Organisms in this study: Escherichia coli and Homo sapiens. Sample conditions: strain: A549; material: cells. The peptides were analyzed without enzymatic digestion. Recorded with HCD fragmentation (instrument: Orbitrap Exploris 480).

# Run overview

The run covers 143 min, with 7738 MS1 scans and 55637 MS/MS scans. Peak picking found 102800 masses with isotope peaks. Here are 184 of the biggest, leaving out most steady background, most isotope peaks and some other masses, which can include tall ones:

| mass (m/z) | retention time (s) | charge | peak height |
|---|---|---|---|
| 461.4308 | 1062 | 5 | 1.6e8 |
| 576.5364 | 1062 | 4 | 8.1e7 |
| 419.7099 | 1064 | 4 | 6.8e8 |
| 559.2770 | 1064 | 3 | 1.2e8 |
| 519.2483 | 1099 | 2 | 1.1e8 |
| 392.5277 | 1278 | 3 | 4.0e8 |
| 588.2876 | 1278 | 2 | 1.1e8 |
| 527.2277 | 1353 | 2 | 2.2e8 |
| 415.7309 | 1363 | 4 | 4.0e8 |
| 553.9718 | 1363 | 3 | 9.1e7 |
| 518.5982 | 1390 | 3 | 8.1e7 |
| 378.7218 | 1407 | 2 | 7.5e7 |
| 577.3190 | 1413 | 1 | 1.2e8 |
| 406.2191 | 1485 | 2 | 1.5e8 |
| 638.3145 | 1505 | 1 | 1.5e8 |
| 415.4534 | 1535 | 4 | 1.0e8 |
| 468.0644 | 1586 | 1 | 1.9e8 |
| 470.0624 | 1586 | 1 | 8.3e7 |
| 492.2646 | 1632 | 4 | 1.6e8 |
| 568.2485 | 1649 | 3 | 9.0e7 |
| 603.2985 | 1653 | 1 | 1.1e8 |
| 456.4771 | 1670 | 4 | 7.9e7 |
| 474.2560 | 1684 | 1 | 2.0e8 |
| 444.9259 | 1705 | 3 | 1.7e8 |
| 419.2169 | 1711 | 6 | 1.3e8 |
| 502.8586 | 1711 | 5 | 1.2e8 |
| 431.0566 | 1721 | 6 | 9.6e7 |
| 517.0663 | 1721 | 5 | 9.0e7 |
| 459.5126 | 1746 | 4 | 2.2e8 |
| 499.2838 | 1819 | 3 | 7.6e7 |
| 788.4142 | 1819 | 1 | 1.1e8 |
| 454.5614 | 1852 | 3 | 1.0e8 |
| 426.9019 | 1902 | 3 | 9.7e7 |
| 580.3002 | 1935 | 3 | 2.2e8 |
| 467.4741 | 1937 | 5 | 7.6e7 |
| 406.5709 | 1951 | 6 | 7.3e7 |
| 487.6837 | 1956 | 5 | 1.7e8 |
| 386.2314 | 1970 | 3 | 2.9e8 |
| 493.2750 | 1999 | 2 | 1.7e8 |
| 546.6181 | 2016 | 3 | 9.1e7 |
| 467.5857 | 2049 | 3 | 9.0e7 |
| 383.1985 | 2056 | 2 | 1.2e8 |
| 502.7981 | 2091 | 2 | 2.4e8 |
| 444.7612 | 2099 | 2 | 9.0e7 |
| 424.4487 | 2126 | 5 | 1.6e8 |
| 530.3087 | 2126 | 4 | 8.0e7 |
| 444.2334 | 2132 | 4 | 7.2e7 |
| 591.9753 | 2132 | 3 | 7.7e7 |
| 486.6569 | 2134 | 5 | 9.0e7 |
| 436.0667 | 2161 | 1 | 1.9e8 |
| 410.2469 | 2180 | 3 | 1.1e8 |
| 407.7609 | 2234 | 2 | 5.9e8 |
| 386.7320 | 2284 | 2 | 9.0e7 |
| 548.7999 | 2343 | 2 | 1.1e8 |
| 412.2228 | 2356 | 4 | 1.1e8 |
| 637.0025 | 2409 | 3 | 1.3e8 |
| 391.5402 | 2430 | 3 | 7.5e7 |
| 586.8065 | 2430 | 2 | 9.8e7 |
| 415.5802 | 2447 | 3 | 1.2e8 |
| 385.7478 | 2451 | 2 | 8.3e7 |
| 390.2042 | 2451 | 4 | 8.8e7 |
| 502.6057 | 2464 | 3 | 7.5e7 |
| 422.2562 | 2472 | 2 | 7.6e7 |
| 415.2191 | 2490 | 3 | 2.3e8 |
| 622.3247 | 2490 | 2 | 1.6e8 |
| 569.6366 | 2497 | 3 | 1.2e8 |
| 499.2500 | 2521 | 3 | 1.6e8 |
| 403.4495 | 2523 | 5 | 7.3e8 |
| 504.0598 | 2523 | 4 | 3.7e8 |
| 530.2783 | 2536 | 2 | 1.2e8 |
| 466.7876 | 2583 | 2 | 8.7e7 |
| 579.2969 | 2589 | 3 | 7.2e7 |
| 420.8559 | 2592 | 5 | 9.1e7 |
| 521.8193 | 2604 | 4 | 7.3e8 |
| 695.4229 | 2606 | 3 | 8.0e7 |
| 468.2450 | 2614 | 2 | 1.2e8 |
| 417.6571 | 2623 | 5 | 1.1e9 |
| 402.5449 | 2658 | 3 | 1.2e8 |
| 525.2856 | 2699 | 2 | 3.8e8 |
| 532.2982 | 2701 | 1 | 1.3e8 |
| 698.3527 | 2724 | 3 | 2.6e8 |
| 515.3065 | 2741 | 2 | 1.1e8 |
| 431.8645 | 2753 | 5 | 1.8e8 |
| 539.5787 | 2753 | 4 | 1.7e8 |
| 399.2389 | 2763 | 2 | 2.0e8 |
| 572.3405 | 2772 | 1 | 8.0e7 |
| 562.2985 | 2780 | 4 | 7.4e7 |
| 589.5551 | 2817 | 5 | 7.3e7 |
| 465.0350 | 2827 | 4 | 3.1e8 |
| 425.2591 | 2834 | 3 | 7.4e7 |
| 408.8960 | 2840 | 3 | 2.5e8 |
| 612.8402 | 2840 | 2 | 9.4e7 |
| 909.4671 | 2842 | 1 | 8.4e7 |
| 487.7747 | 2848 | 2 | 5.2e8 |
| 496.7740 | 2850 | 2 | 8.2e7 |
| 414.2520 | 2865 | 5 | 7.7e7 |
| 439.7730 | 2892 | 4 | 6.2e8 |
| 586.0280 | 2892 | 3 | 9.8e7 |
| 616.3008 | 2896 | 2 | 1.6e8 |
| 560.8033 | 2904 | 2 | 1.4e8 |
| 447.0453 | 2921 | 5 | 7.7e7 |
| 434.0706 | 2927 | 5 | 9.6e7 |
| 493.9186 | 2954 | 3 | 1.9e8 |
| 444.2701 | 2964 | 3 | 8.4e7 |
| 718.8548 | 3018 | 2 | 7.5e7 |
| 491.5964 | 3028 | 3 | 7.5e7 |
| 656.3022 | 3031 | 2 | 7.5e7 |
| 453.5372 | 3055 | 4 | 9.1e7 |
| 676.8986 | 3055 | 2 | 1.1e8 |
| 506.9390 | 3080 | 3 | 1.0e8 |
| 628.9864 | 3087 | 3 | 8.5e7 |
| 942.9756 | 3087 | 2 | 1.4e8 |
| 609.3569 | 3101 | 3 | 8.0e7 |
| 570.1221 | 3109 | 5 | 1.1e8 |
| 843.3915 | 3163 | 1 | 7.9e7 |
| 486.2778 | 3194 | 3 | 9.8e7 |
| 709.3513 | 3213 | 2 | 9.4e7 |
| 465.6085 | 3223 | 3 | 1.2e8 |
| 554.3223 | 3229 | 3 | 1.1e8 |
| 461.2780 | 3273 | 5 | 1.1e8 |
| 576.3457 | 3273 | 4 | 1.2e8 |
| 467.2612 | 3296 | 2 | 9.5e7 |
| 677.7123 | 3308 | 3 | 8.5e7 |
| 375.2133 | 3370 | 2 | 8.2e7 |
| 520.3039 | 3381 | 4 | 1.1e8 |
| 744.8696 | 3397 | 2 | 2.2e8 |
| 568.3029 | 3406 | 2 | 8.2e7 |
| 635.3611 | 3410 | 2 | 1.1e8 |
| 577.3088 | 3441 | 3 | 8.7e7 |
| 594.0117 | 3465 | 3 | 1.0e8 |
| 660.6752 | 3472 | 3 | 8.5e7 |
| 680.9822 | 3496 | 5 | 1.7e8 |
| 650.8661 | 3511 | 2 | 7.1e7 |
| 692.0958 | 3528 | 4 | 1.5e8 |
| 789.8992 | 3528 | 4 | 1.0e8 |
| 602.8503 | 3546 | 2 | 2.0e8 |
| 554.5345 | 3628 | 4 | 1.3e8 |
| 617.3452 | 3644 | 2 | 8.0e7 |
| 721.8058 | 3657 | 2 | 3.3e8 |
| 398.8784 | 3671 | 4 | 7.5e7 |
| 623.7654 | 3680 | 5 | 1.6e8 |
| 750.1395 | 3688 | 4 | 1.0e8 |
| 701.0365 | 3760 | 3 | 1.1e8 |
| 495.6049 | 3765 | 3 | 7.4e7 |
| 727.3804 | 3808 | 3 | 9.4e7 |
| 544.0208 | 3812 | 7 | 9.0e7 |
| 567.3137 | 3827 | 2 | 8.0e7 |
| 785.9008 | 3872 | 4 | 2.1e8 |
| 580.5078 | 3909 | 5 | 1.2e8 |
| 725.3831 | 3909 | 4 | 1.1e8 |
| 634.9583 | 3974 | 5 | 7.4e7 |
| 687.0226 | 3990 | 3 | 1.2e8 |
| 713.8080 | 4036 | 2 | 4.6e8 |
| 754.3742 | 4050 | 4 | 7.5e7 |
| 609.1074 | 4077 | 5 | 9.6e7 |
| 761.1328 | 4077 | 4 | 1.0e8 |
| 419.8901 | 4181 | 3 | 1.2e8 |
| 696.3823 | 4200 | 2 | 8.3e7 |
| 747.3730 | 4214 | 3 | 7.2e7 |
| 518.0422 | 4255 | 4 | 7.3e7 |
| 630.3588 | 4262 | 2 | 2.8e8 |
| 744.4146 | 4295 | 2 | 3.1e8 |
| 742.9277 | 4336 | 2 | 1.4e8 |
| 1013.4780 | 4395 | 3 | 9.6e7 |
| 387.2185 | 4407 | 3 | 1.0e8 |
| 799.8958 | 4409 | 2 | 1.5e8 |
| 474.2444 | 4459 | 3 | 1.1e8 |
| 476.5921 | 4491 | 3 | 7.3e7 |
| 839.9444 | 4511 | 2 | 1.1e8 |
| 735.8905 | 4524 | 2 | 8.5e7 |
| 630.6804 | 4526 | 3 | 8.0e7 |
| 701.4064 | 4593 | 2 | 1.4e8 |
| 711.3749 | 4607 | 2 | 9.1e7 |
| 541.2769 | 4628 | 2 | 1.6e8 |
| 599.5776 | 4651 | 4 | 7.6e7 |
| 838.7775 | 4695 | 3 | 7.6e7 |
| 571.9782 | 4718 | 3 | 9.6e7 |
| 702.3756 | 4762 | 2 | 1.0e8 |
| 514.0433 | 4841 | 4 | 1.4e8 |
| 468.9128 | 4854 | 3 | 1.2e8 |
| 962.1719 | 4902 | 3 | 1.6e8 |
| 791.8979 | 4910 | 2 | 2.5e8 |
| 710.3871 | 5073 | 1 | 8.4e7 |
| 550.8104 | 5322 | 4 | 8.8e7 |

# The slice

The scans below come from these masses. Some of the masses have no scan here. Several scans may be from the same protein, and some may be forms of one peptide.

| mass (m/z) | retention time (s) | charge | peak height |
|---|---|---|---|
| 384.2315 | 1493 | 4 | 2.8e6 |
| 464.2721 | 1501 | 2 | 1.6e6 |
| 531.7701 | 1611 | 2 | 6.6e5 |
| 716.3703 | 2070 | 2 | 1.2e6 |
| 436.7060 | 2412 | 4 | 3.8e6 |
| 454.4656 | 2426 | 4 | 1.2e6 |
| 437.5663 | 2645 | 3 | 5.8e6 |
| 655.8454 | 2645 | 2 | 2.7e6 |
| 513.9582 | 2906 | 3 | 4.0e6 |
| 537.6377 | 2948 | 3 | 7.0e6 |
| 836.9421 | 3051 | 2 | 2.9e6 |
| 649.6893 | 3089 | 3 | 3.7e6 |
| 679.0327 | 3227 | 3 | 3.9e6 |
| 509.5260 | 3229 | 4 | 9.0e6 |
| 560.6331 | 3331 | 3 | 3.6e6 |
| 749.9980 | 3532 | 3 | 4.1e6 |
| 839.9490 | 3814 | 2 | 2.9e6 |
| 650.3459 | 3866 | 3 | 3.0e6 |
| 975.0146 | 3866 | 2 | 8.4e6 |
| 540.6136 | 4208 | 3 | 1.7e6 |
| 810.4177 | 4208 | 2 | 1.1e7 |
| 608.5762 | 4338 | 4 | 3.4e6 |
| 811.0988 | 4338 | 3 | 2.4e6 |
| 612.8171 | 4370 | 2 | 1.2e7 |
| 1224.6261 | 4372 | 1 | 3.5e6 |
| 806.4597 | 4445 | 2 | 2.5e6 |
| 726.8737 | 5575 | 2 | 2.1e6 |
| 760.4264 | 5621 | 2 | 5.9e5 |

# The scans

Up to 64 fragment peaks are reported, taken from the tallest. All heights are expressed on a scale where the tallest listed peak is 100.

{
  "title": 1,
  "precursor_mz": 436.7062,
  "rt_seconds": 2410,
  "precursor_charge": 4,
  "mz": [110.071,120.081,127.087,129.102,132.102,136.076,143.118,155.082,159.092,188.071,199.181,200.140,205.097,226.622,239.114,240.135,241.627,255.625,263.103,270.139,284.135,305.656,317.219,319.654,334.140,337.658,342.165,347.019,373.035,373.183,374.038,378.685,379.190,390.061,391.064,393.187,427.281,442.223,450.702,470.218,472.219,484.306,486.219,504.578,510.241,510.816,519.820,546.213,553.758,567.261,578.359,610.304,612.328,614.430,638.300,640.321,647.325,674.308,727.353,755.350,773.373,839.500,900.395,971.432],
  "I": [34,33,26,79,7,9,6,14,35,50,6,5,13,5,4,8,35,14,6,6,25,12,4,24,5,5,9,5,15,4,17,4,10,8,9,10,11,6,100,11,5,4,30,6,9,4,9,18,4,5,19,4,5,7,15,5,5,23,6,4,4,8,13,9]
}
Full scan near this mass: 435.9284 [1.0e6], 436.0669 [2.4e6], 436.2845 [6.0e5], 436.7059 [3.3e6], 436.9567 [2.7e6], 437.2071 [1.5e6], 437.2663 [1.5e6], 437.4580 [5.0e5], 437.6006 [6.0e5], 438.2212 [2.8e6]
Call: SREHGAFDAVKCTHW, confident
Explained peaks: 110.071 imm(H) | 120.081 imm(F) | 159.092 imm(W) | 205.097 y1 | 239.114 int(TH) | 255.625 b4^2 | 263.103 int(FD) | 284.135 b5^2 | 319.654 b6^2 | 334.140 int(AFD) | 337.658 y5^2 | 373.183 b3 | 393.187 b7^2 | 450.702 b8^2 | 470.218 int(KCTH) | 486.219 b9^2 | 510.241 b4 | 546.213 y4 | 553.758 y9^2 | 567.261 b5 | 610.304 a6 | 638.300 b6 | 674.308 y5 | 773.373 y6 | 900.395 b8 | 971.432 b9

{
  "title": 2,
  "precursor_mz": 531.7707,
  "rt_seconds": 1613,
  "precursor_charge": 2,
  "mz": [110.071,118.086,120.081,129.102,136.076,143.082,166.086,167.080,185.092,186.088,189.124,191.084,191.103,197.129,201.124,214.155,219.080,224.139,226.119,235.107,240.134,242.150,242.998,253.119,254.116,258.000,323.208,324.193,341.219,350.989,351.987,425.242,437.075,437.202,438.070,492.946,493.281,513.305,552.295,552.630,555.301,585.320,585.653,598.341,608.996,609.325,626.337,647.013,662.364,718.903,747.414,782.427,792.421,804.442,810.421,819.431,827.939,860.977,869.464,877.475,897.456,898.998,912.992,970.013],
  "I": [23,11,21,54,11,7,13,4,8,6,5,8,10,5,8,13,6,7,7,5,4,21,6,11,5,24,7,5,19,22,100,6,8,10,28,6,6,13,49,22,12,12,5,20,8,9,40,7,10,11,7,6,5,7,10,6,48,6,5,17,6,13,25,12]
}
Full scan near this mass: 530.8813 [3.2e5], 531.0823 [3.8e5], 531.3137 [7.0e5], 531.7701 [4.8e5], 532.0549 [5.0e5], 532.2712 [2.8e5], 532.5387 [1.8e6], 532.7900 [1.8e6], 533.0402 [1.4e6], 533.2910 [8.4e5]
Call: QRAAQAPSSF, likely
Explained peaks: 120.081 imm(F) | 166.086 y1 | 235.107 y2-H2O | 253.119 y2 | 437.202 y4 | 555.301 b5 | 598.341 a6 | 626.337 b6 | 782.427 a8 | 810.421 b8 | 869.464 a9 | 897.456 b9

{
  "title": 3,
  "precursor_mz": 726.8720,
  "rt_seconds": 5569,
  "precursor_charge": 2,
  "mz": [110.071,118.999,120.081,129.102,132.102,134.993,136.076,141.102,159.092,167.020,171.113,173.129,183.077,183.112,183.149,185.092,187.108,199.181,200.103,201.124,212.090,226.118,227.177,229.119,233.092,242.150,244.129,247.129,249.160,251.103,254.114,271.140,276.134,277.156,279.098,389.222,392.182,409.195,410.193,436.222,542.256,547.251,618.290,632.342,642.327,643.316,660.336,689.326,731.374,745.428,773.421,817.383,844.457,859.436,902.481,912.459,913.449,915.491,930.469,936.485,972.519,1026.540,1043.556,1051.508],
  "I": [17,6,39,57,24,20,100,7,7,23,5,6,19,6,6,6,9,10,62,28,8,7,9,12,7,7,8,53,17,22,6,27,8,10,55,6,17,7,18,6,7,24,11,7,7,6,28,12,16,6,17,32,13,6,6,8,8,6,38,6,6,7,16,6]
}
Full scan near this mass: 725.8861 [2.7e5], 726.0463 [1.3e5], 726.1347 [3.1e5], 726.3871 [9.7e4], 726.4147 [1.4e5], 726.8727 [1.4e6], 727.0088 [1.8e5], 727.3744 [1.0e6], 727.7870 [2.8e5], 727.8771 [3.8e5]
Call: AQAPSSFQLLYDL, confident
Explained peaks: 120.081 imm(F) | 132.102 y1 | 136.076 imm(Y) | 183.077 b2-NH3 | 185.092 int(PS) | 199.181 int(LL-CO) | 200.103 b2 | 227.177 int(LL) | 229.119 y2-H2O | 242.150 int(QL) | 247.129 y2 | 249.160 int(LY-CO) | 251.103 int(YD-CO) | 254.114 b3-NH3 | 271.140 b3 | 276.134 int(FQ) | 277.156 int(LY) | 279.098 int(YD) | 389.222 int(FQL) | 392.182 y3-H2O | 410.193 y3 | 542.256 b6 | 547.251 int(PSSFQ) | 660.336 int(PSSFQL) | 689.326 b7 | 817.383 b8 | 912.459 b9-H2O | 913.449 b9-NH3 | 930.469 b9 | 1043.556 b10

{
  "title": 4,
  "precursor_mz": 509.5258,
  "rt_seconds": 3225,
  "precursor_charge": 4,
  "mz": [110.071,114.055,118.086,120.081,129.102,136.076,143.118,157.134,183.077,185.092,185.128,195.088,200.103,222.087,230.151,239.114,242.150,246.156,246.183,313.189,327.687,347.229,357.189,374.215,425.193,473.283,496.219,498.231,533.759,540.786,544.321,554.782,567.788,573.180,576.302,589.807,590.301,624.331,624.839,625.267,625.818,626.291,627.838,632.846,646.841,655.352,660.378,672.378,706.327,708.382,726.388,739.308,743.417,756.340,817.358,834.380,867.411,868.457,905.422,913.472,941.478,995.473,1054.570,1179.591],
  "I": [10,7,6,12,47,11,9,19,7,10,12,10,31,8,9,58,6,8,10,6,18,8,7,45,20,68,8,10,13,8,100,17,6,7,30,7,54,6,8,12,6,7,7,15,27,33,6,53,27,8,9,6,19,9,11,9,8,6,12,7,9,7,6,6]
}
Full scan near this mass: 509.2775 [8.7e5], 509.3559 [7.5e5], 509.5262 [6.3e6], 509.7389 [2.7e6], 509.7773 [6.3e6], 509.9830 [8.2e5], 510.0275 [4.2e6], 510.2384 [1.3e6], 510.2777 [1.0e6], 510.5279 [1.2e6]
Call: THWAEGGKGALALAQAVQRA, confident
Explained peaks: 110.071 imm(H) | 157.134 int(AL-CO) | 185.128 int(AL) | 200.103 int(AQ) | 239.114 b2 | 242.150 int(GAL) | 246.156 y2 | 313.189 int(LAQ) | 357.189 y3-NH3 | 374.215 y3 | 425.193 b3 | 473.283 y4 | 544.321 y5 | 554.782 b11^2 | 590.301 b12^2 | 625.267 b5 | 646.841 b13^2 | 655.352 y6-NH3 | 672.378 y6 | 726.388 y7-NH3 | 743.417 y7 | 867.411 b8 | 995.473 b10 | 1179.591 b12

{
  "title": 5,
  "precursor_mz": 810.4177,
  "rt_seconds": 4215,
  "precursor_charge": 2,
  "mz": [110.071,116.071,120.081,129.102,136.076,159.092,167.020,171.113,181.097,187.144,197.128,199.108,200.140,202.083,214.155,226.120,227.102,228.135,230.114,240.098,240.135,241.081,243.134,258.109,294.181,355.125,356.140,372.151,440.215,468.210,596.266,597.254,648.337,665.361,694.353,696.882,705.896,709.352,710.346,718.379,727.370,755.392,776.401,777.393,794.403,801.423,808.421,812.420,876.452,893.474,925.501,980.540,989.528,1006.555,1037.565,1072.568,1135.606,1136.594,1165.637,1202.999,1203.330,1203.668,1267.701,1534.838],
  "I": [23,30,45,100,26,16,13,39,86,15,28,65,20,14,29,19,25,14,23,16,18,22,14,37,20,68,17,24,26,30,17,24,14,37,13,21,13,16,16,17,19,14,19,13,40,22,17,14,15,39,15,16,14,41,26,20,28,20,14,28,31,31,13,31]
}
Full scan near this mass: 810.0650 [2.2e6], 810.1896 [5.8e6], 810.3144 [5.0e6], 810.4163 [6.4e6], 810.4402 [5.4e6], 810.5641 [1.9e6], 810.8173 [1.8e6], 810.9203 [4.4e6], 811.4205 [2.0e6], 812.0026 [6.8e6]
Call: QENLELVEKGFSNL, confident
Explained peaks: 120.081 imm(F) | 228.135 y2-H2O | 230.114 a2 | 240.098 b2-H2O | 241.081 b2-NH3 | 258.109 b2 | 355.125 b3-NH3 | 372.151 b3 | 468.210 b4-NH3 | 596.266 b5-H2O | 597.254 b5-NH3 | 648.337 y6-NH3 | 665.361 y6 | 709.352 b6-H2O | 710.346 b6-NH3 | 727.370 b6 | 776.401 y7-H2O | 794.403 y7 | 801.423 prec-H2O^2 | 808.421 b7-H2O | 876.452 y8-NH3 | 893.474 y8 | 989.528 y9-NH3 | 1006.555 y9 | 1135.606 y10

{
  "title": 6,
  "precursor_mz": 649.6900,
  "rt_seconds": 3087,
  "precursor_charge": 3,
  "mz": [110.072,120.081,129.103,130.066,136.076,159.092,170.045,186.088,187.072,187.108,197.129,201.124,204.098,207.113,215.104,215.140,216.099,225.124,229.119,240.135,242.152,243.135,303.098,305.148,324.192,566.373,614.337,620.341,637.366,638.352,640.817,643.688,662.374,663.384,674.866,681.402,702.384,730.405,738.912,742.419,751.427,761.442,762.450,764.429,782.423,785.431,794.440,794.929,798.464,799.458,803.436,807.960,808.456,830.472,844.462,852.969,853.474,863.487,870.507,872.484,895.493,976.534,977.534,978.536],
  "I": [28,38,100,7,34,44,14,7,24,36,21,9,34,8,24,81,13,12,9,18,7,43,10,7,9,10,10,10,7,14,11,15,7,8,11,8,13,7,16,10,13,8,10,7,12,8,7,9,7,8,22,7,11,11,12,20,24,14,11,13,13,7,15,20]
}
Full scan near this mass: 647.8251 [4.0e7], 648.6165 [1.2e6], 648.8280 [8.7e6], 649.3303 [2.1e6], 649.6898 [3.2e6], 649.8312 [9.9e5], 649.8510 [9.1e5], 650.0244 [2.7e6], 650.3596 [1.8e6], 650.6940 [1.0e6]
Call: ELVEKGFSNLKKQIENA, confident
Explained peaks: 120.081 imm(F) | 186.088 y2-H2O | 187.072 y2-NH3 | 201.124 int(VE-CO) | 204.098 y2 | 215.140 a2 | 225.124 b2-H2O | 229.119 int(VE) | 242.152 int(QI) | 243.135 b2 | 324.192 b3-H2O | 614.337 b11-H2O^2 | 638.352 b6-H2O | 643.688 prec-H2O^3 | 674.866 y12^2 | 702.384 y6 | 730.405 y13-NH3^2 | 738.912 y13^2 | 742.419 b13-H2O^2 | 751.427 b13^2 | 785.431 b7-H2O | 794.440 y14-H2O^2 | 794.929 y14-NH3^2 | 799.458 b14-NH3^2 | 803.436 b7 | 807.960 b14^2 | 808.456 b14^2 iso1 | 830.472 y7 | 844.462 y15-NH3^2 | 852.969 y15^2 | 853.474 y15^2 iso1 | 863.487 b15-H2O^2 | 872.484 b15^2

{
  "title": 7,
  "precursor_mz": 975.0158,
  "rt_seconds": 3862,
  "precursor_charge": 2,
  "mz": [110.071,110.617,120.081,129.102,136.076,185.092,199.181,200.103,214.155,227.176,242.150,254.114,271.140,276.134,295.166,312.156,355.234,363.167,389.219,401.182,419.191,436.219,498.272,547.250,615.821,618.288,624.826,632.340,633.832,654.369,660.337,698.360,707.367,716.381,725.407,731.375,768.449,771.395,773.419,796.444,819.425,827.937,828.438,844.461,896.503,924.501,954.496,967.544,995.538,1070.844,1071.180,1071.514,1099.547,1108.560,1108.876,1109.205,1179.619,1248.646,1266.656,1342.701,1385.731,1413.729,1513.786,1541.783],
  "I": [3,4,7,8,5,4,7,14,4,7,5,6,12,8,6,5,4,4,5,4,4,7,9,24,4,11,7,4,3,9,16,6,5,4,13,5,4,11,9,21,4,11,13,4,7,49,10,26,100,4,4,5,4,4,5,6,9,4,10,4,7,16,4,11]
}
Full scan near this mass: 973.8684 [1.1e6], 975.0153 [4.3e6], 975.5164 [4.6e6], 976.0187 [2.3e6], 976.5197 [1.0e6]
Call: AQAVQRAAQAPSSFQLLY, confident
Explained peaks: 120.081 imm(F) | 136.076 imm(Y) | 185.092 int(PS) | 199.181 int(LL-CO) | 200.103 b2 | 214.155 int(QL-CO) | 227.176 int(LL) | 242.150 int(QL) | 254.114 b3-NH3 | 271.140 b3 | 276.134 int(FQ) | 295.166 y2 | 355.234 int(QLL) | 363.167 int(SFQ) | 389.219 int(FQL) | 419.191 int(PSSF) | 498.272 b5 | 547.250 int(PSSFQ) | 624.826 b13-H2O^2 | 633.832 b13^2 | 654.369 b6 | 660.337 int(PSSFQL) | 698.360 b14-H2O^2 | 707.367 b14^2 | 725.407 b7 | 768.449 a8 | 771.395 b15^2 | 796.444 b8 | 819.425 b16-NH3^2 | 827.937 b16^2 | 828.438 b16^2 iso1 | 896.503 a9 | 924.501 b9 | 954.496 y8 | 967.544 a10 | 995.538 b10 | 1179.619 b12 | 1248.646 b13-H2O | 1266.656 b13 | 1385.731 a14 | 1413.729 b14 | 1513.786 a15 | 1541.783 b15

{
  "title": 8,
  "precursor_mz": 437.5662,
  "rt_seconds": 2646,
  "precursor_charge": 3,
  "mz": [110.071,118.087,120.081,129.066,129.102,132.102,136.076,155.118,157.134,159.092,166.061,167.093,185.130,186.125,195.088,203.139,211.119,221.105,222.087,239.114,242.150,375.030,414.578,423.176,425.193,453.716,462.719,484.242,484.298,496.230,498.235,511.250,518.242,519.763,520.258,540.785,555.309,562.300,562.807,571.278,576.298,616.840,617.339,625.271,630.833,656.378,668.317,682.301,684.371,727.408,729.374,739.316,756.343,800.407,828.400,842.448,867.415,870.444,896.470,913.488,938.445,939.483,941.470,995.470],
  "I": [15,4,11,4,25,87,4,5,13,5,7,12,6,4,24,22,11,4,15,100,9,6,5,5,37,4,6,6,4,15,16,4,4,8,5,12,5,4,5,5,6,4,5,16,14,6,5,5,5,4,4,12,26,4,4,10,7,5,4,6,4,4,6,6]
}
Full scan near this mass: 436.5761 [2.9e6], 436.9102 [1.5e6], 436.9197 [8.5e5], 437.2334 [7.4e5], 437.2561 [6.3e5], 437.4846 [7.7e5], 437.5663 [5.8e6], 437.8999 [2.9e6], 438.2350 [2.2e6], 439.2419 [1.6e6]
Compared with scan 4, this peptide measures about 724.40 Da lighter. Recurring here: scan 4's b2, b3, b5, b8 and b10.
Call: THWAEGGKGALAL, confident
Explained peaks: 110.071 imm(H) | 129.066 int(GA) | 132.102 y1 | 159.092 imm(W) | 185.130 y2-H2O | 186.125 int(GK) | 203.139 y2 | 211.119 a2 | 221.105 b2-H2O | 239.114 b2 | 242.150 int(GAL) | 425.193 b3 | 453.716 b9-H2O^2 | 462.719 b9^2 | 496.230 b4 | 498.235 b10^2 | 625.271 b5 | 682.301 b6 | 739.316 b7 | 867.415 b8 | 995.470 b10

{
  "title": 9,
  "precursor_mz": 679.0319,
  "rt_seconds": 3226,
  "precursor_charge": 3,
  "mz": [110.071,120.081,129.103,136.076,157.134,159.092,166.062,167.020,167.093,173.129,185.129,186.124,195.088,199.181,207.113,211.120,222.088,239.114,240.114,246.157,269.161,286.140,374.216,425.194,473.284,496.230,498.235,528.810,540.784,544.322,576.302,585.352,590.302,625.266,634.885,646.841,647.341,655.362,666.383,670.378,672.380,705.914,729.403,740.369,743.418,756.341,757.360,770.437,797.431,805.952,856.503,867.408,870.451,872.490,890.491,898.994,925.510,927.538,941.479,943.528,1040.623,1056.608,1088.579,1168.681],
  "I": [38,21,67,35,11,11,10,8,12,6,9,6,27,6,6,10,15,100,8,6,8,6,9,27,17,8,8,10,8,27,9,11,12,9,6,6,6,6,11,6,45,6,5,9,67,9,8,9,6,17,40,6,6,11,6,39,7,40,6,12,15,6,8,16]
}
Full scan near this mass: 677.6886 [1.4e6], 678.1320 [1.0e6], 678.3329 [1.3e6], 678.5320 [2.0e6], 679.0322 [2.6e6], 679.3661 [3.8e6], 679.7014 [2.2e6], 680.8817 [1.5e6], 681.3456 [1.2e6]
Same neutral mass as scan 4, in a different charge state and at about the same time. The peaks in common include that scan's b12^2, b13^2, y2, y3, y4, y5, y6 and y7.
Call: THWAEGGKGALALAQAVQRA, confident
Explained peaks: 110.071 imm(H) | 157.134 int(AL-CO) | 159.092 imm(W) | 185.129 int(AL) | 186.124 int(GK) | 211.120 a2 | 239.114 b2 | 246.157 y2 | 374.216 y3 | 425.194 b3 | 473.284 y4 | 496.230 b4 | 498.235 b10^2 | 544.322 y5 | 590.302 b12^2 | 646.841 b13^2 | 647.341 b13^2 iso1 | 672.380 y6 | 705.914 y15^2 | 743.418 y7 | 770.437 y16^2 | 805.952 y17^2 | 856.503 y8 | 867.408 b8 | 898.994 y18^2 | 927.538 y9 | 1040.623 y10 | 1168.681 y12

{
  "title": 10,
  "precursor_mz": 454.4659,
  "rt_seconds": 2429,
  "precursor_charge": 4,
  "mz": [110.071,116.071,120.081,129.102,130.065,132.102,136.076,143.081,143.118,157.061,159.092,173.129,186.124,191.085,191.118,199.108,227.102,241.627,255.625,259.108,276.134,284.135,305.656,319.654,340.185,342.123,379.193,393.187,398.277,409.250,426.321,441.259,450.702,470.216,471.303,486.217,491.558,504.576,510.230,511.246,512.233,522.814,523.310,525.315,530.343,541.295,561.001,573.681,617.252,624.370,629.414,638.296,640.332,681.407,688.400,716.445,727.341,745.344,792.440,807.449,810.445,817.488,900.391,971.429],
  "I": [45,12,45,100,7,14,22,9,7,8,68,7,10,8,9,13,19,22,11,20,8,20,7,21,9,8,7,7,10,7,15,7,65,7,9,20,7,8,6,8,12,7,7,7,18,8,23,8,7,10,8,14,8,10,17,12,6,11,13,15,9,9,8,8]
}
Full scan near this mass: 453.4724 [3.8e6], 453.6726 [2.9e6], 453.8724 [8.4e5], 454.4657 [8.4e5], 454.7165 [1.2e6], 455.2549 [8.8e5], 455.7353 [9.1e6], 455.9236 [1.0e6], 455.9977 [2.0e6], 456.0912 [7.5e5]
Relative to scan 1, the neutral mass is about 71.04 Da heavier. Recurring here: scan 1's b5^2, b6, b6^2, b7^2, b8, b8^2, b9 and b9^2. Moved by the same mass: that scan's y1 to 276.134 (y2 here), y4 to 617.252 (y5 here), y5 to 745.344 (y6 here).
Call: SREHGAFDAVKCTHWA, confident
Explained peaks: 110.071 imm(H) | 120.081 imm(F) | 159.092 imm(W) | 255.625 b4^2 | 276.134 y2 | 284.135 b5^2 | 319.654 b6^2 | 342.123 int(CTH) | 393.187 b7^2 | 450.702 b8^2 | 470.216 int(KCTH) | 486.217 b9^2 | 617.252 y5 | 638.296 b6 | 727.341 y6-H2O | 745.344 y6 | 900.391 b8 | 971.429 b9

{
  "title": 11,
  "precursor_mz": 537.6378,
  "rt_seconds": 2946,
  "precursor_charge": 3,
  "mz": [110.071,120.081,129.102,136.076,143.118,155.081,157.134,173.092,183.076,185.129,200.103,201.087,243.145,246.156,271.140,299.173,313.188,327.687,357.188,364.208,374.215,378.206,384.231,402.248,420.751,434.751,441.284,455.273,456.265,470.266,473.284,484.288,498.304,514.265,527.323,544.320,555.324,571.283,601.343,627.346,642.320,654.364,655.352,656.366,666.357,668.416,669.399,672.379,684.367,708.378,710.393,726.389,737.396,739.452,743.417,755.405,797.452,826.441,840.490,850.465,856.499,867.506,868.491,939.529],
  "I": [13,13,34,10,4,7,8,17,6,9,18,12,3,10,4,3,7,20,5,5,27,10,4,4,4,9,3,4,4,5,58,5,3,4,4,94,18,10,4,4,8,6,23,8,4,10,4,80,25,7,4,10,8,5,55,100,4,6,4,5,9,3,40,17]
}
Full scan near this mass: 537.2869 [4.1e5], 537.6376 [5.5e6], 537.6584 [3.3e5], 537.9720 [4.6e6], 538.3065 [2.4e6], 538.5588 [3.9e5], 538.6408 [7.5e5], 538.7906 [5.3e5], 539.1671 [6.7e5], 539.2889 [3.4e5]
Against scan 9, this peptide measures about 424.18 Da lighter. Recurring here: that scan's y2, y3, y4, y5, y6, y7 and y8. Shifted by that mass, divided by the ion's charge: scan 9's b12^2 to 378.206 (b9^2 here), b13^2 to 434.751 (b10^2 here).
Call: AEGGKGALALAQAVQRA, confident
Explained peaks: 157.134 int(AL-CO) | 173.092 a2 | 183.076 b2-H2O | 185.129 int(AL) | 200.103 int(AQ) | 201.087 b2 | 243.145 int(GGK) | 246.156 y2 | 271.140 int(AQA) | 299.173 int(QAV) | 313.188 int(LAQ) | 357.188 y3-NH3 | 374.215 y3 | 378.206 b9^2 | 434.751 b10^2 | 455.273 y4-H2O | 470.266 b11^2 | 473.284 y4 | 544.320 y5 | 571.283 b7 | 655.352 y6-NH3 | 666.357 b8-H2O | 672.379 y6 | 684.367 b8 | 726.389 y7-NH3 | 737.396 b9-H2O | 743.417 y7 | 755.405 b9 | 840.490 a10 | 856.499 y8 | 868.491 b10 | 939.529 b11

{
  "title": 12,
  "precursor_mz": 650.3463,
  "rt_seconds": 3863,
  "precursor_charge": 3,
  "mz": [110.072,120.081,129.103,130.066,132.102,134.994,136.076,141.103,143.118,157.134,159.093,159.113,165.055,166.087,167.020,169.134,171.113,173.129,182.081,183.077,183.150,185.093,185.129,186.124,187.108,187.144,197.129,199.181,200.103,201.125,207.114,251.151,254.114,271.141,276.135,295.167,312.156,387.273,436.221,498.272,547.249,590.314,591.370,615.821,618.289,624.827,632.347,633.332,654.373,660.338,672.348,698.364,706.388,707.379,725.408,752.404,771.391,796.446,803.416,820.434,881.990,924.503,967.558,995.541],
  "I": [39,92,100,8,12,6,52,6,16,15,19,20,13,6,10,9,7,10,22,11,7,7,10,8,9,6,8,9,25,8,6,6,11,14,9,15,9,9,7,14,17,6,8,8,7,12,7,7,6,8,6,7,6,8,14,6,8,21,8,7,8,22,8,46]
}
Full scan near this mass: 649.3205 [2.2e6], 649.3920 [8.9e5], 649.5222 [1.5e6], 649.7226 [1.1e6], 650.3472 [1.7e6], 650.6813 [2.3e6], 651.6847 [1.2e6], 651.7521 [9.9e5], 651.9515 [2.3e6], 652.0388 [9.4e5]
The same neutral mass as scan 7, at another charge and at about the same time. The peaks in common include scan 7's b5, b6, b7, b8, b9, b10, b15^2 and y2.
Call: AQAVQRAAQAPSSFQLLY, confident
Explained peaks: 120.081 imm(F) | 136.076 imm(Y) | 143.118 int(AV-CO) | 171.113 int(AV) | 182.081 y1 | 183.077 b2-NH3 | 185.093 int(PS) | 200.103 b2 | 254.114 b3-NH3 | 271.141 b3 | 276.135 int(FQ) | 295.167 y2 | 498.272 b5 | 547.249 int(PSSFQ) | 590.314 b12^2 | 624.827 b13-H2O^2 | 654.373 b6 | 660.338 int(PSSFQL) | 698.364 b14-H2O^2 | 725.408 b7 | 752.404 y6-H2O | 771.391 b15^2 | 796.446 b8 | 924.503 b9 | 995.541 b10

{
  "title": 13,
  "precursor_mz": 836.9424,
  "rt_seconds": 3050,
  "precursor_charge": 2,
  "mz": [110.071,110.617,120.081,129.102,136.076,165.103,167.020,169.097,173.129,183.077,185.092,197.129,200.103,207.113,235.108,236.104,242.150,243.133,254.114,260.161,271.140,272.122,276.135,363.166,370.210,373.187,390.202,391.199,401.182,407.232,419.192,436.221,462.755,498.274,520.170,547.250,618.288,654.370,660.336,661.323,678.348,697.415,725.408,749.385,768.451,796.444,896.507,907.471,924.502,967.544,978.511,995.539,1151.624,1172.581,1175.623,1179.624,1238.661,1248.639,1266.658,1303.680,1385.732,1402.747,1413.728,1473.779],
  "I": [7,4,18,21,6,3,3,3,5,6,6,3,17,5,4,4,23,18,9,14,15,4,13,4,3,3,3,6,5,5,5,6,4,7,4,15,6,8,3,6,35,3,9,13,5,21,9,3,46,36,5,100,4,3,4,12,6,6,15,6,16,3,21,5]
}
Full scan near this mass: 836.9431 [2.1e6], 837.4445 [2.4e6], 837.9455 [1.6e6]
Compared with scan 7, this peptide measures about 276.15 Da lighter. The peaks in common include scan 7's b6, b7, b8, b9, b10, b12, b13 and b14. Shifted by that mass: scan 7's y8 to 678.348 (y6 here).
Call: AQAVQRAAQAPSSFQL, confident
Explained peaks: 120.081 imm(F) | 169.097 int(AP) | 183.077 b2-NH3 | 185.092 int(PS) | 200.103 b2 | 207.113 int(SF-CO) | 235.108 int(SF) | 242.150 y2-H2O | 243.133 y2-NH3 | 254.114 b3-NH3 | 260.161 y2 | 271.140 b3 | 276.135 int(FQ) | 363.166 int(SFQ) | 370.210 b4 | 390.202 y3-NH3 | 407.232 y3 | 419.192 int(PSSF) | 462.755 b9^2 | 547.250 int(PSSFQ) | 654.370 b6 | 660.336 y6-H2O | 661.323 y6-NH3 | 678.348 y6 | 697.415 a7 | 725.408 b7 | 749.385 y7 | 768.451 a8 | 796.444 b8 | 896.507 a9 | 907.471 b9-NH3 | 924.502 b9 | 967.544 a10 | 978.511 b10-NH3 | 995.539 b10 | 1151.624 a12 | 1175.623 y11 | 1179.624 b12 | 1238.661 a13 | 1248.639 b13-H2O | 1266.658 b13 | 1303.680 y12 | 1385.732 y13-NH3 | 1402.747 y13 | 1413.728 b14 | 1473.779 y14

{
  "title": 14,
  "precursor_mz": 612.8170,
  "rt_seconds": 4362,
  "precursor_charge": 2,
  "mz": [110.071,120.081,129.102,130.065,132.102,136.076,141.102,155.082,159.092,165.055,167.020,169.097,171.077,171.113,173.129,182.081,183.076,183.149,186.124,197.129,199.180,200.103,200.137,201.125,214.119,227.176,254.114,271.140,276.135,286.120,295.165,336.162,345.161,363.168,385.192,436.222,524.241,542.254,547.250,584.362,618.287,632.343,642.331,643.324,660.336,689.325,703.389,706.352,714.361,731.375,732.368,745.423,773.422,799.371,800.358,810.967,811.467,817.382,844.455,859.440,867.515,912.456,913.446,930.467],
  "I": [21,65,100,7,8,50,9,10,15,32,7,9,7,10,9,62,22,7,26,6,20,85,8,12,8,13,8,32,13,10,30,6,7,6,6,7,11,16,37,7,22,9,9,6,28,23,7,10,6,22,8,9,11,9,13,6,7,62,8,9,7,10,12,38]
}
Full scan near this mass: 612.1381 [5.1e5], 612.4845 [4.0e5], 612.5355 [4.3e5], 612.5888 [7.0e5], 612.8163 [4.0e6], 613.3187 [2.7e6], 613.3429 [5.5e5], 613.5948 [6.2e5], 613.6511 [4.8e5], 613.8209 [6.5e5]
Compared with scan 3, this peptide measures about 228.11 Da lighter. Shared peaks include that scan's b2, b3, b6, b7, b8 and b9. Moved by the same mass: that scan's y3 to 182.081 (y1 here).
Call: AQAPSSFQLLY, confident
Explained peaks: 120.081 imm(F) | 136.076 imm(Y) | 141.102 int(AP-CO) | 169.097 int(AP) | 182.081 y1 | 183.076 b2-NH3 | 199.180 int(LL-CO) | 200.103 b2 | 227.176 int(LL) | 254.114 b3-NH3 | 271.140 b3 | 276.135 int(FQ) | 295.165 y2 | 363.168 int(SFQ) | 524.241 b6-H2O | 542.254 b6 | 547.250 int(PSSFQ) | 660.336 int(PSSFQL) | 689.325 b7 | 799.371 b8-H2O | 800.358 b8-NH3 | 817.382 b8 | 912.456 b9-H2O | 913.446 b9-NH3 | 930.467 b9

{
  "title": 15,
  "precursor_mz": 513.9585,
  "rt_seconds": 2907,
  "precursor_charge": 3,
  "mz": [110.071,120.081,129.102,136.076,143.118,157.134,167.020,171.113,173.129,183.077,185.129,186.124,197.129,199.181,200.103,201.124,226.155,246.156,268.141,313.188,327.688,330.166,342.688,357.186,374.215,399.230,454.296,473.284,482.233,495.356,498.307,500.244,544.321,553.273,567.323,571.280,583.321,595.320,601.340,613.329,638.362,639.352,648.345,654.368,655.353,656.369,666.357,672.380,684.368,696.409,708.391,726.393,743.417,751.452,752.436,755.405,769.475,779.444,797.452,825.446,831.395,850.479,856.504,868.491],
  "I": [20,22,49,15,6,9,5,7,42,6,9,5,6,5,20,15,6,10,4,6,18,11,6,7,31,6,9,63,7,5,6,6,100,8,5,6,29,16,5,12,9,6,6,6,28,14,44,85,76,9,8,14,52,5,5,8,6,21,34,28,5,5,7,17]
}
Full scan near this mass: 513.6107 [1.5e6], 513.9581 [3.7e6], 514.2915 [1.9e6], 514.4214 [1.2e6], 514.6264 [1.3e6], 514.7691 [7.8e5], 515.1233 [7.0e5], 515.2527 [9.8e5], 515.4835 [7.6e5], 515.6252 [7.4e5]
Against scan 11, this peptide measures about 71.04 Da lighter. The peaks in common include that scan's y2, y3, y4, y5, y6, y7 and y8. Moved by the same mass, divided by the ion's charge: that scan's b7 to 500.244 (b6 here), b8 to 613.329 (b7 here), b9 to 684.368 (b8 here), b9^2 to 342.688 (b8^2 here), b10 to 797.452 (b9 here).
Call: EGGKGALALAQAVQRA, confident
Explained peaks: 143.118 int(AV-CO) | 157.134 int(AL-CO) | 171.113 int(AV) | 185.129 int(AL) | 186.124 int(GK) | 200.103 int(AQ) | 246.156 y2 | 313.188 int(LAQ) | 342.688 b8^2 | 357.186 y3-NH3 | 374.215 y3 | 399.230 b9^2 | 473.284 y4 | 482.233 b6-H2O | 500.244 b6 | 544.321 y5 | 595.320 b7-H2O | 613.329 b7 | 639.352 b14-NH3^2 | 655.353 y6-NH3 | 656.369 a8 | 666.357 b8-H2O | 672.380 y6 | 684.368 b8 | 726.393 y7-NH3 | 743.417 y7 | 779.444 b9-H2O | 797.452 b9 | 850.479 b10-H2O | 856.504 y8 | 868.491 b10

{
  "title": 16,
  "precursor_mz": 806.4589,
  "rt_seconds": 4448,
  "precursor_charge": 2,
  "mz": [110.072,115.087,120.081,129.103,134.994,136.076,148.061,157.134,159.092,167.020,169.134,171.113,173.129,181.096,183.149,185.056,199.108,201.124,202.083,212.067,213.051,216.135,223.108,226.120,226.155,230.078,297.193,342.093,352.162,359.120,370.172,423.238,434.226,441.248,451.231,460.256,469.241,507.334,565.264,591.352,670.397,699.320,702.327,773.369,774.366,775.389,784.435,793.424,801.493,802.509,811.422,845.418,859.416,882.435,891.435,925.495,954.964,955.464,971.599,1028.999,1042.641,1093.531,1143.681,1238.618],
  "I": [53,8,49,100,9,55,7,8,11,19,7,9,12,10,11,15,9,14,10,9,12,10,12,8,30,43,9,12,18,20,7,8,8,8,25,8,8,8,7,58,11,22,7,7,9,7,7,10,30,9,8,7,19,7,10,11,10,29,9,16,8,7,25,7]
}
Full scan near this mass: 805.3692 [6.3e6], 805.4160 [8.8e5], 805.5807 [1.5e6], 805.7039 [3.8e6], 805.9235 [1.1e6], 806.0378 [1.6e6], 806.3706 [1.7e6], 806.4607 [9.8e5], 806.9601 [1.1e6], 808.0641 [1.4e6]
Call: GGGPTVTAGLPLPKAYI, probable
Explained peaks: 136.076 imm(Y) | 297.193 int(PKA) | 352.162 b5-H2O | 370.172 b5 | 441.248 a6 | 451.231 b6-H2O | 460.256 int(PKAY) | 469.241 b6 | 507.334 int(PLPKA) | 591.352 y5 | 670.397 int(PLPKAY) | 793.424 b10-H2O | 801.493 y7 | 811.422 b10 | 971.599 y9 | 1042.641 y10 | 1143.681 y11
Another precursor seems to contribute: DNEFGYSNRVVDLMAHMASKE [z=3] - 148.061 y1 | 230.078 b2 | 359.120 b3 | 434.226 y4 | 565.264 y5 | 702.327 y6 | 773.369 y7

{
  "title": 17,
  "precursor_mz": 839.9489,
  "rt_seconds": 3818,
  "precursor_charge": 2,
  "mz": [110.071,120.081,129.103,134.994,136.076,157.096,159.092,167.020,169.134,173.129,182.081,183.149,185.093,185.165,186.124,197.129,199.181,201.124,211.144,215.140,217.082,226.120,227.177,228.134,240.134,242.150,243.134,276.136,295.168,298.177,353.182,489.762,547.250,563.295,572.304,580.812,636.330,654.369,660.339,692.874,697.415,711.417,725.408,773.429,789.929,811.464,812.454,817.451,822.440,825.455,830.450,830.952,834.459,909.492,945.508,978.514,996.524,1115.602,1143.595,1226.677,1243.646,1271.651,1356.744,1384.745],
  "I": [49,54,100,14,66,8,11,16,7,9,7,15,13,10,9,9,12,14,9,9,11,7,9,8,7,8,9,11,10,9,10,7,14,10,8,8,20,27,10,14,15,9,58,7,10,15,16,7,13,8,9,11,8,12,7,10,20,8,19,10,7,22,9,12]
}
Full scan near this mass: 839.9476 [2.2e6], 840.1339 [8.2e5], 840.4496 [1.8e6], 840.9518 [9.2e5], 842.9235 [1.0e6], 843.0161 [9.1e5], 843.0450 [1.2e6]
Compared with scan 7, the neutral mass is about 270.13 Da lighter. Recurring here: scan 7's y2. Moved by the same mass: that scan's b5 to 228.134 (b2 here), b9 to 654.369 (b6 here), b10 to 725.408 (b7 here), b12 to 909.492 (b9 here), b13 to 996.524 (b10 here).
Call: VQRAAQAPSSFQLLY, confident
Explained peaks: 120.081 imm(F) | 136.076 imm(Y) | 157.096 int(PS-CO) | 182.081 y1 | 185.093 int(PS) | 199.181 int(LL-CO) | 227.177 int(LL) | 228.134 b2 | 242.150 int(QL) | 276.136 int(FQ) | 295.168 y2 | 489.762 b10-H2O^2 | 547.250 int(PSSFQ) | 563.295 b11-H2O^2 | 572.304 b11^2 | 636.330 b12^2 | 654.369 b6 | 660.339 int(PSSFQL) | 692.874 b13^2 | 697.415 a7 | 725.408 b7 | 830.952 prec-H2O^2 | 909.492 b9 | 978.514 b10-H2O | 996.524 b10 | 1115.602 a11 | 1143.595 b11 | 1271.651 b12 | 1356.744 a13 | 1384.745 b13

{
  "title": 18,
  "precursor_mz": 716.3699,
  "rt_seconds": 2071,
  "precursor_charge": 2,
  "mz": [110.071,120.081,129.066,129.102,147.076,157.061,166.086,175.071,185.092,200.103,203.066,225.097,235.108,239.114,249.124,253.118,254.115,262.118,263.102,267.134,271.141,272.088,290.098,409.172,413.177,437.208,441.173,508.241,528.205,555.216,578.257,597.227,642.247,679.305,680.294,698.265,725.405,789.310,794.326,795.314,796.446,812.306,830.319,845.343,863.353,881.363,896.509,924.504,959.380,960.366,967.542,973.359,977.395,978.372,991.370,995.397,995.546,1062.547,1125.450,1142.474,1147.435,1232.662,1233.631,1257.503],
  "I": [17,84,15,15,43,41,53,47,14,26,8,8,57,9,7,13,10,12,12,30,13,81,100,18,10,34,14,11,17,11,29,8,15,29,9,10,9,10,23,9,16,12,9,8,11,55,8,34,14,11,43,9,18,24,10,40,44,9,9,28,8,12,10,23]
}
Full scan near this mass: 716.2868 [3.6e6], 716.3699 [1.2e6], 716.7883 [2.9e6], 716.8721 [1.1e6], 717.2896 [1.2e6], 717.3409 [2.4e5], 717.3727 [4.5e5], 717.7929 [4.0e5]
Compared with scan 13, the neutral mass is about 241.14 Da lighter. Recurring here: scan 13's b2, b3, b7, b8, b9 and b10. Moved by the same mass: scan 13's y3 to 166.086 (y1 here), y6 to 437.208 (y4 here), y7 to 508.241 (y5 here), y12 to 1062.547 (y10 here).
Call: AQAVQRAAQAPSSF, confident
Explained peaks: 120.081 imm(F) | 166.086 y1 | 200.103 b2 | 235.108 y2-H2O | 253.118 y2 | 254.115 b3-NH3 | 271.141 b3 | 437.208 y4 | 508.241 y5 | 725.405 b7 | 796.446 b8 | 896.509 a9 | 924.504 b9 | 967.542 a10 | 995.546 b10 | 1062.547 y10

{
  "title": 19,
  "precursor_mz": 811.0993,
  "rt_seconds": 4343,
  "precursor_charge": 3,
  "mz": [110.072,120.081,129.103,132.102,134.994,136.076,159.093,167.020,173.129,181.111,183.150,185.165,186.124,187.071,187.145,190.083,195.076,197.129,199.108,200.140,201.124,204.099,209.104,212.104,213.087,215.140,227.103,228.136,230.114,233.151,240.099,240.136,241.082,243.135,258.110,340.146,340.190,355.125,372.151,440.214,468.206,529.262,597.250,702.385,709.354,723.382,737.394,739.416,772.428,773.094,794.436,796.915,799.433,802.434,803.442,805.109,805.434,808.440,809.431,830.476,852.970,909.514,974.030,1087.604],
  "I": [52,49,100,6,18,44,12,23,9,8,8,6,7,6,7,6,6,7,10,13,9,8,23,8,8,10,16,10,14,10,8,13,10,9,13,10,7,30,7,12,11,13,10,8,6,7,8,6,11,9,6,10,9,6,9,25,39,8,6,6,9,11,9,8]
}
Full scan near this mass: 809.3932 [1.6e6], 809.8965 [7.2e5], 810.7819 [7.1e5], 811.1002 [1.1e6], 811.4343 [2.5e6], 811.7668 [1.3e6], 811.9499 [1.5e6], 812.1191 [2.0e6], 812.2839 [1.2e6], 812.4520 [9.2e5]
Against scan 6, the neutral mass is about 484.23 Da heavier. Recurring here: scan 6's y2, y6, y7 and y15^2.
Call: QENLELVEKGFSNLKKQIENA, probable
Explained peaks: 120.081 imm(F) | 187.071 y2-NH3 | 204.099 y2 | 230.114 a2 | 240.099 b2-H2O | 241.082 b2-NH3 | 258.110 b2 | 355.125 b3-NH3 | 372.151 b3 | 468.206 b4-NH3 | 597.250 b5-NH3 | 702.385 y6 | 709.354 b6-H2O | 794.436 y14-H2O^2 | 803.442 y14^2 | 805.109 prec-H2O^3 | 805.434 prec-NH3^3 | 830.476 y7 | 852.970 y15^2 | 909.514 y16^2 | 974.030 y17^2 | 1087.604 y19^2

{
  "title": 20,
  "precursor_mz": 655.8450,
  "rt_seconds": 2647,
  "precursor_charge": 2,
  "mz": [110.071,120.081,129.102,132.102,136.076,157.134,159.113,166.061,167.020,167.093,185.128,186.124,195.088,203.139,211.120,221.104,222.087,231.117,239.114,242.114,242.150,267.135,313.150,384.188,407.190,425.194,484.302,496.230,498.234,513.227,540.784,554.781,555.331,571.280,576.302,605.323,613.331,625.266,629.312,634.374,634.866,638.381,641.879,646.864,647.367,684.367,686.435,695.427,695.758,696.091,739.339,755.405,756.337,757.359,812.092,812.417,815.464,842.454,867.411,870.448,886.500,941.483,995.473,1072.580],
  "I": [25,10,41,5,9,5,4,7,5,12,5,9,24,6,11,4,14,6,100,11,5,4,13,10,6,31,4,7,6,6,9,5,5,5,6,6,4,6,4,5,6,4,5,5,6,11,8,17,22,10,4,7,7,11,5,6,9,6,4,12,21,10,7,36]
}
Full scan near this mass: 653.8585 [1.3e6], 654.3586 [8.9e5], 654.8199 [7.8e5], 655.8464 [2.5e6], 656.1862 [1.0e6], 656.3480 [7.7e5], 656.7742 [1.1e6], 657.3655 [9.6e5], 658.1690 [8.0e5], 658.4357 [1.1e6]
The same neutral mass as scan 8, at another charge and at about the same time. Recurring here: scan 8's b2, b3, b4, b8, b10, b10^2, y1 and y2.
Call: THWAEGGKGALAL, confident
Explained peaks: 110.071 imm(H) | 132.102 y1 | 185.128 y2-H2O | 186.124 int(GK) | 203.139 y2 | 211.120 a2 | 221.104 b2-H2O | 239.114 b2 | 242.150 int(GAL) | 425.194 b3 | 496.230 b4 | 498.234 b10^2 | 554.781 b11^2 | 605.323 y12^2 | 815.464 y9 | 867.411 b8 | 886.500 y10 | 995.473 b10 | 1072.580 y11

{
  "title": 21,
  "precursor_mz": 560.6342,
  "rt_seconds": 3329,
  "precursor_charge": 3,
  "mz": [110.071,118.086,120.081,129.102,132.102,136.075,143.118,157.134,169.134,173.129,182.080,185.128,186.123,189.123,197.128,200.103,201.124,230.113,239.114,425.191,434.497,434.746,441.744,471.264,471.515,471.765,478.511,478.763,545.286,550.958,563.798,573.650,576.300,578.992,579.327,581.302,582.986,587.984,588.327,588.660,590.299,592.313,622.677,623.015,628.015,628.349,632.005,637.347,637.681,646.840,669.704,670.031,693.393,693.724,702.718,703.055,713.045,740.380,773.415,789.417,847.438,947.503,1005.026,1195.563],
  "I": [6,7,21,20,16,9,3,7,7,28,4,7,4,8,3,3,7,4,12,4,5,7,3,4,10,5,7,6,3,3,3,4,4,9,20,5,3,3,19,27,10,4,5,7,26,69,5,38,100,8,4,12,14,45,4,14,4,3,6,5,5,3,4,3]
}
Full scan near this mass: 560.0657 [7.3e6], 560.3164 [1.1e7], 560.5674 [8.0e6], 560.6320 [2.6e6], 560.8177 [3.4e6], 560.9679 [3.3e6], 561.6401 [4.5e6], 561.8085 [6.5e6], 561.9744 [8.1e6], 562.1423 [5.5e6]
Compared with scan 9, the neutral mass is about 355.19 Da lighter. The peaks in common include that scan's b2, b3, b12^2 and b13^2. Shifted by that mass, divided by the ion's charge: that scan's y4 to 118.086 (y1 here), y5 to 189.123 (y2 here), y17^2 to 628.349 (y14^2 here).
Call: THWAEGGKGALALAQAV, probable
Explained peaks: 110.071 imm(H) | 118.086 y1 | 189.123 y2 | 239.114 b2 | 425.191 b3 | 590.299 b12^2 | 628.349 y14^2 | 646.840 b13^2

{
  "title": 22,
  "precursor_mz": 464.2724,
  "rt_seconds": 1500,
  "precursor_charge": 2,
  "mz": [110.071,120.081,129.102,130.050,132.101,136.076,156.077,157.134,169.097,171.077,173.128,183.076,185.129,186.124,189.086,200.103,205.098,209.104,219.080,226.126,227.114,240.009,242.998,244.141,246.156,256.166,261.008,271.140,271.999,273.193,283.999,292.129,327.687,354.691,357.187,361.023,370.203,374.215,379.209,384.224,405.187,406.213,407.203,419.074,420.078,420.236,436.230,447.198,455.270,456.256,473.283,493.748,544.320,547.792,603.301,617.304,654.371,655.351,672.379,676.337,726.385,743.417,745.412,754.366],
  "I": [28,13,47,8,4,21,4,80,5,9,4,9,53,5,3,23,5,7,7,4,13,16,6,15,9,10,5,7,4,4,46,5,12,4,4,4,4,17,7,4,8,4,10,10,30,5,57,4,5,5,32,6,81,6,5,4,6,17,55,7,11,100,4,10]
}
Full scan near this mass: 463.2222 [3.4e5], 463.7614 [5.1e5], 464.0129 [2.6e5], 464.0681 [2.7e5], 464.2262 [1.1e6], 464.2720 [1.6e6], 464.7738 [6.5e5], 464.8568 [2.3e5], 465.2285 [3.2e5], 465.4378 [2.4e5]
Relative to scan 15, the neutral mass is about 612.32 Da lighter. Recurring here: scan 15's y2, y3, y4, y5, y6 and y7. Moved by the same mass: scan 15's b9 to 185.129 (b2 here), b10 to 256.166 (b3 here).
Call: ALAQAVQRA, confident
Explained peaks: 157.134 a2 | 185.129 b2 | 200.103 int(AQ) | 246.156 y2 | 256.166 b3 | 271.140 int(AQA) | 357.187 y3-NH3 | 374.215 y3 | 384.224 b4 | 455.270 prec-H2O^2 | 456.256 y4-NH3 | 473.283 y4 | 544.320 y5 | 655.351 y6-NH3 | 672.379 y6 | 726.385 y7-NH3 | 743.417 y7

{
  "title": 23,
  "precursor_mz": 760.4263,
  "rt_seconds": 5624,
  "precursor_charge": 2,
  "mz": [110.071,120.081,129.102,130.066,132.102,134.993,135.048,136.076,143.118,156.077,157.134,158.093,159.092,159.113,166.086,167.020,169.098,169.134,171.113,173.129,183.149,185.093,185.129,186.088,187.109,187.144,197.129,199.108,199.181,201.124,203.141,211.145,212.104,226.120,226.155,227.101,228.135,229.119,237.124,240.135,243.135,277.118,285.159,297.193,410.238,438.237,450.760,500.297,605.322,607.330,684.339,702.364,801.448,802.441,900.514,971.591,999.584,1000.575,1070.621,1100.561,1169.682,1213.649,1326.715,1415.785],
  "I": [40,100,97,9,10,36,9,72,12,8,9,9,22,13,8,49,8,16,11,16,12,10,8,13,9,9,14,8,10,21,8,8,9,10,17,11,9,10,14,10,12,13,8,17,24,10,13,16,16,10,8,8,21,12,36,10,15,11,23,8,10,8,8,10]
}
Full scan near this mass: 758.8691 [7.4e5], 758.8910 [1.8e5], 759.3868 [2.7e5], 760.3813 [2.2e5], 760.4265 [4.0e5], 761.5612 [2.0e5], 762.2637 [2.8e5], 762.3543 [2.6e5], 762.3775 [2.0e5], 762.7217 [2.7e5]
Call: RMFGIPVVVAVNAF, confident
Explained peaks: 120.081 imm(F) | 166.086 y1 | 237.124 y2 | 285.159 int(AVN) | 450.760 b8^2 | 500.297 b9^2 | 605.322 b5 | 801.448 b7 | 900.514 b8 | 971.591 a9 | 999.584 b9 | 1070.621 b10 | 1169.682 b11

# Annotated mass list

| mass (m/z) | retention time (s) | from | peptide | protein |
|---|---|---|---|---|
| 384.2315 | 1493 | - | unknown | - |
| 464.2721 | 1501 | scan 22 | ALAQAVQRA | MTHFD1 |
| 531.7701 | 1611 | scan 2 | QRAAQAPSSF (uncertain) | MTHFD1, if the peptide is right |
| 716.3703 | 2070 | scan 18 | AQAVQRAAQAPSSF | MTHFD1 |
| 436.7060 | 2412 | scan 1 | SREHGAFDAVKCTHW | MTHFD1 |
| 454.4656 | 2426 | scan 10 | SREHGAFDAVKCTHWA | MTHFD1 |
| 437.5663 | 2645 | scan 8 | THWAEGGKGALAL | MTHFD1 |
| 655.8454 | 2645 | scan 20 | THWAEGGKGALAL | MTHFD1 |
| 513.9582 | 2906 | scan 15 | EGGKGALALAQAVQRA | MTHFD1 |
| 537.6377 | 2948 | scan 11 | AEGGKGALALAQAVQRA | MTHFD1 |
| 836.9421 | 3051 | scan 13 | AQAVQRAAQAPSSFQL | MTHFD1 |
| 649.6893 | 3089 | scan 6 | ELVEKGFSNLKKQIENA | MTHFD1 |
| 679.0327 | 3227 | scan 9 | THWAEGGKGALALAQAVQRA | MTHFD1 |
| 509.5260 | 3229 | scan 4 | THWAEGGKGALALAQAVQRA | MTHFD1 |
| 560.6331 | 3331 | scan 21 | THWAEGGKGALALAQAV | MTHFD1 |
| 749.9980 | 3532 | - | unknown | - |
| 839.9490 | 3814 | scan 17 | VQRAAQAPSSFQLLY | MTHFD1 |
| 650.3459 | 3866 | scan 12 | AQAVQRAAQAPSSFQLLY | MTHFD1 |
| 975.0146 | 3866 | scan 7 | AQAVQRAAQAPSSFQLLY | MTHFD1 |
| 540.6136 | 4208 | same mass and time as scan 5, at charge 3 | QENLELVEKGFSNL | MTHFD1 |
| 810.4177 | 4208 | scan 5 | QENLELVEKGFSNL | MTHFD1 |
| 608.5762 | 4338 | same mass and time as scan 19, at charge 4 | QENLELVEKGFSNLKKQIENA | MTHFD1 |
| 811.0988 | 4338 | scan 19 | QENLELVEKGFSNLKKQIENA | MTHFD1 |
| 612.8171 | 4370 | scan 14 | AQAPSSFQLLY | MTHFD1 |
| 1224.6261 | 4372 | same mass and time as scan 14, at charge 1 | AQAPSSFQLLY | MTHFD1 |
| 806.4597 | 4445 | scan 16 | GGGPTVTAGLPLPKAYI | MTHFD1 |
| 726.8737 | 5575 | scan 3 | AQAPSSFQLLYDL | MTHFD1 |
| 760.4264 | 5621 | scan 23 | RMFGIPVVVAVNAF | MTHFD1 |

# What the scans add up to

- Scans 1, 3, 4, 5, 6, 7, 8, 9, 10, 11, 12, 13, 14, 15, 16, 17, 18, 19, 20, 21, 22 and 23: 19 peptides of C-1-tetrahydrofolate synthase, cytoplasmic (MTHFD1, P11586). These scans cover residues 708-759 and 774-818 of its 935 residues. Scan 2 may belong here too.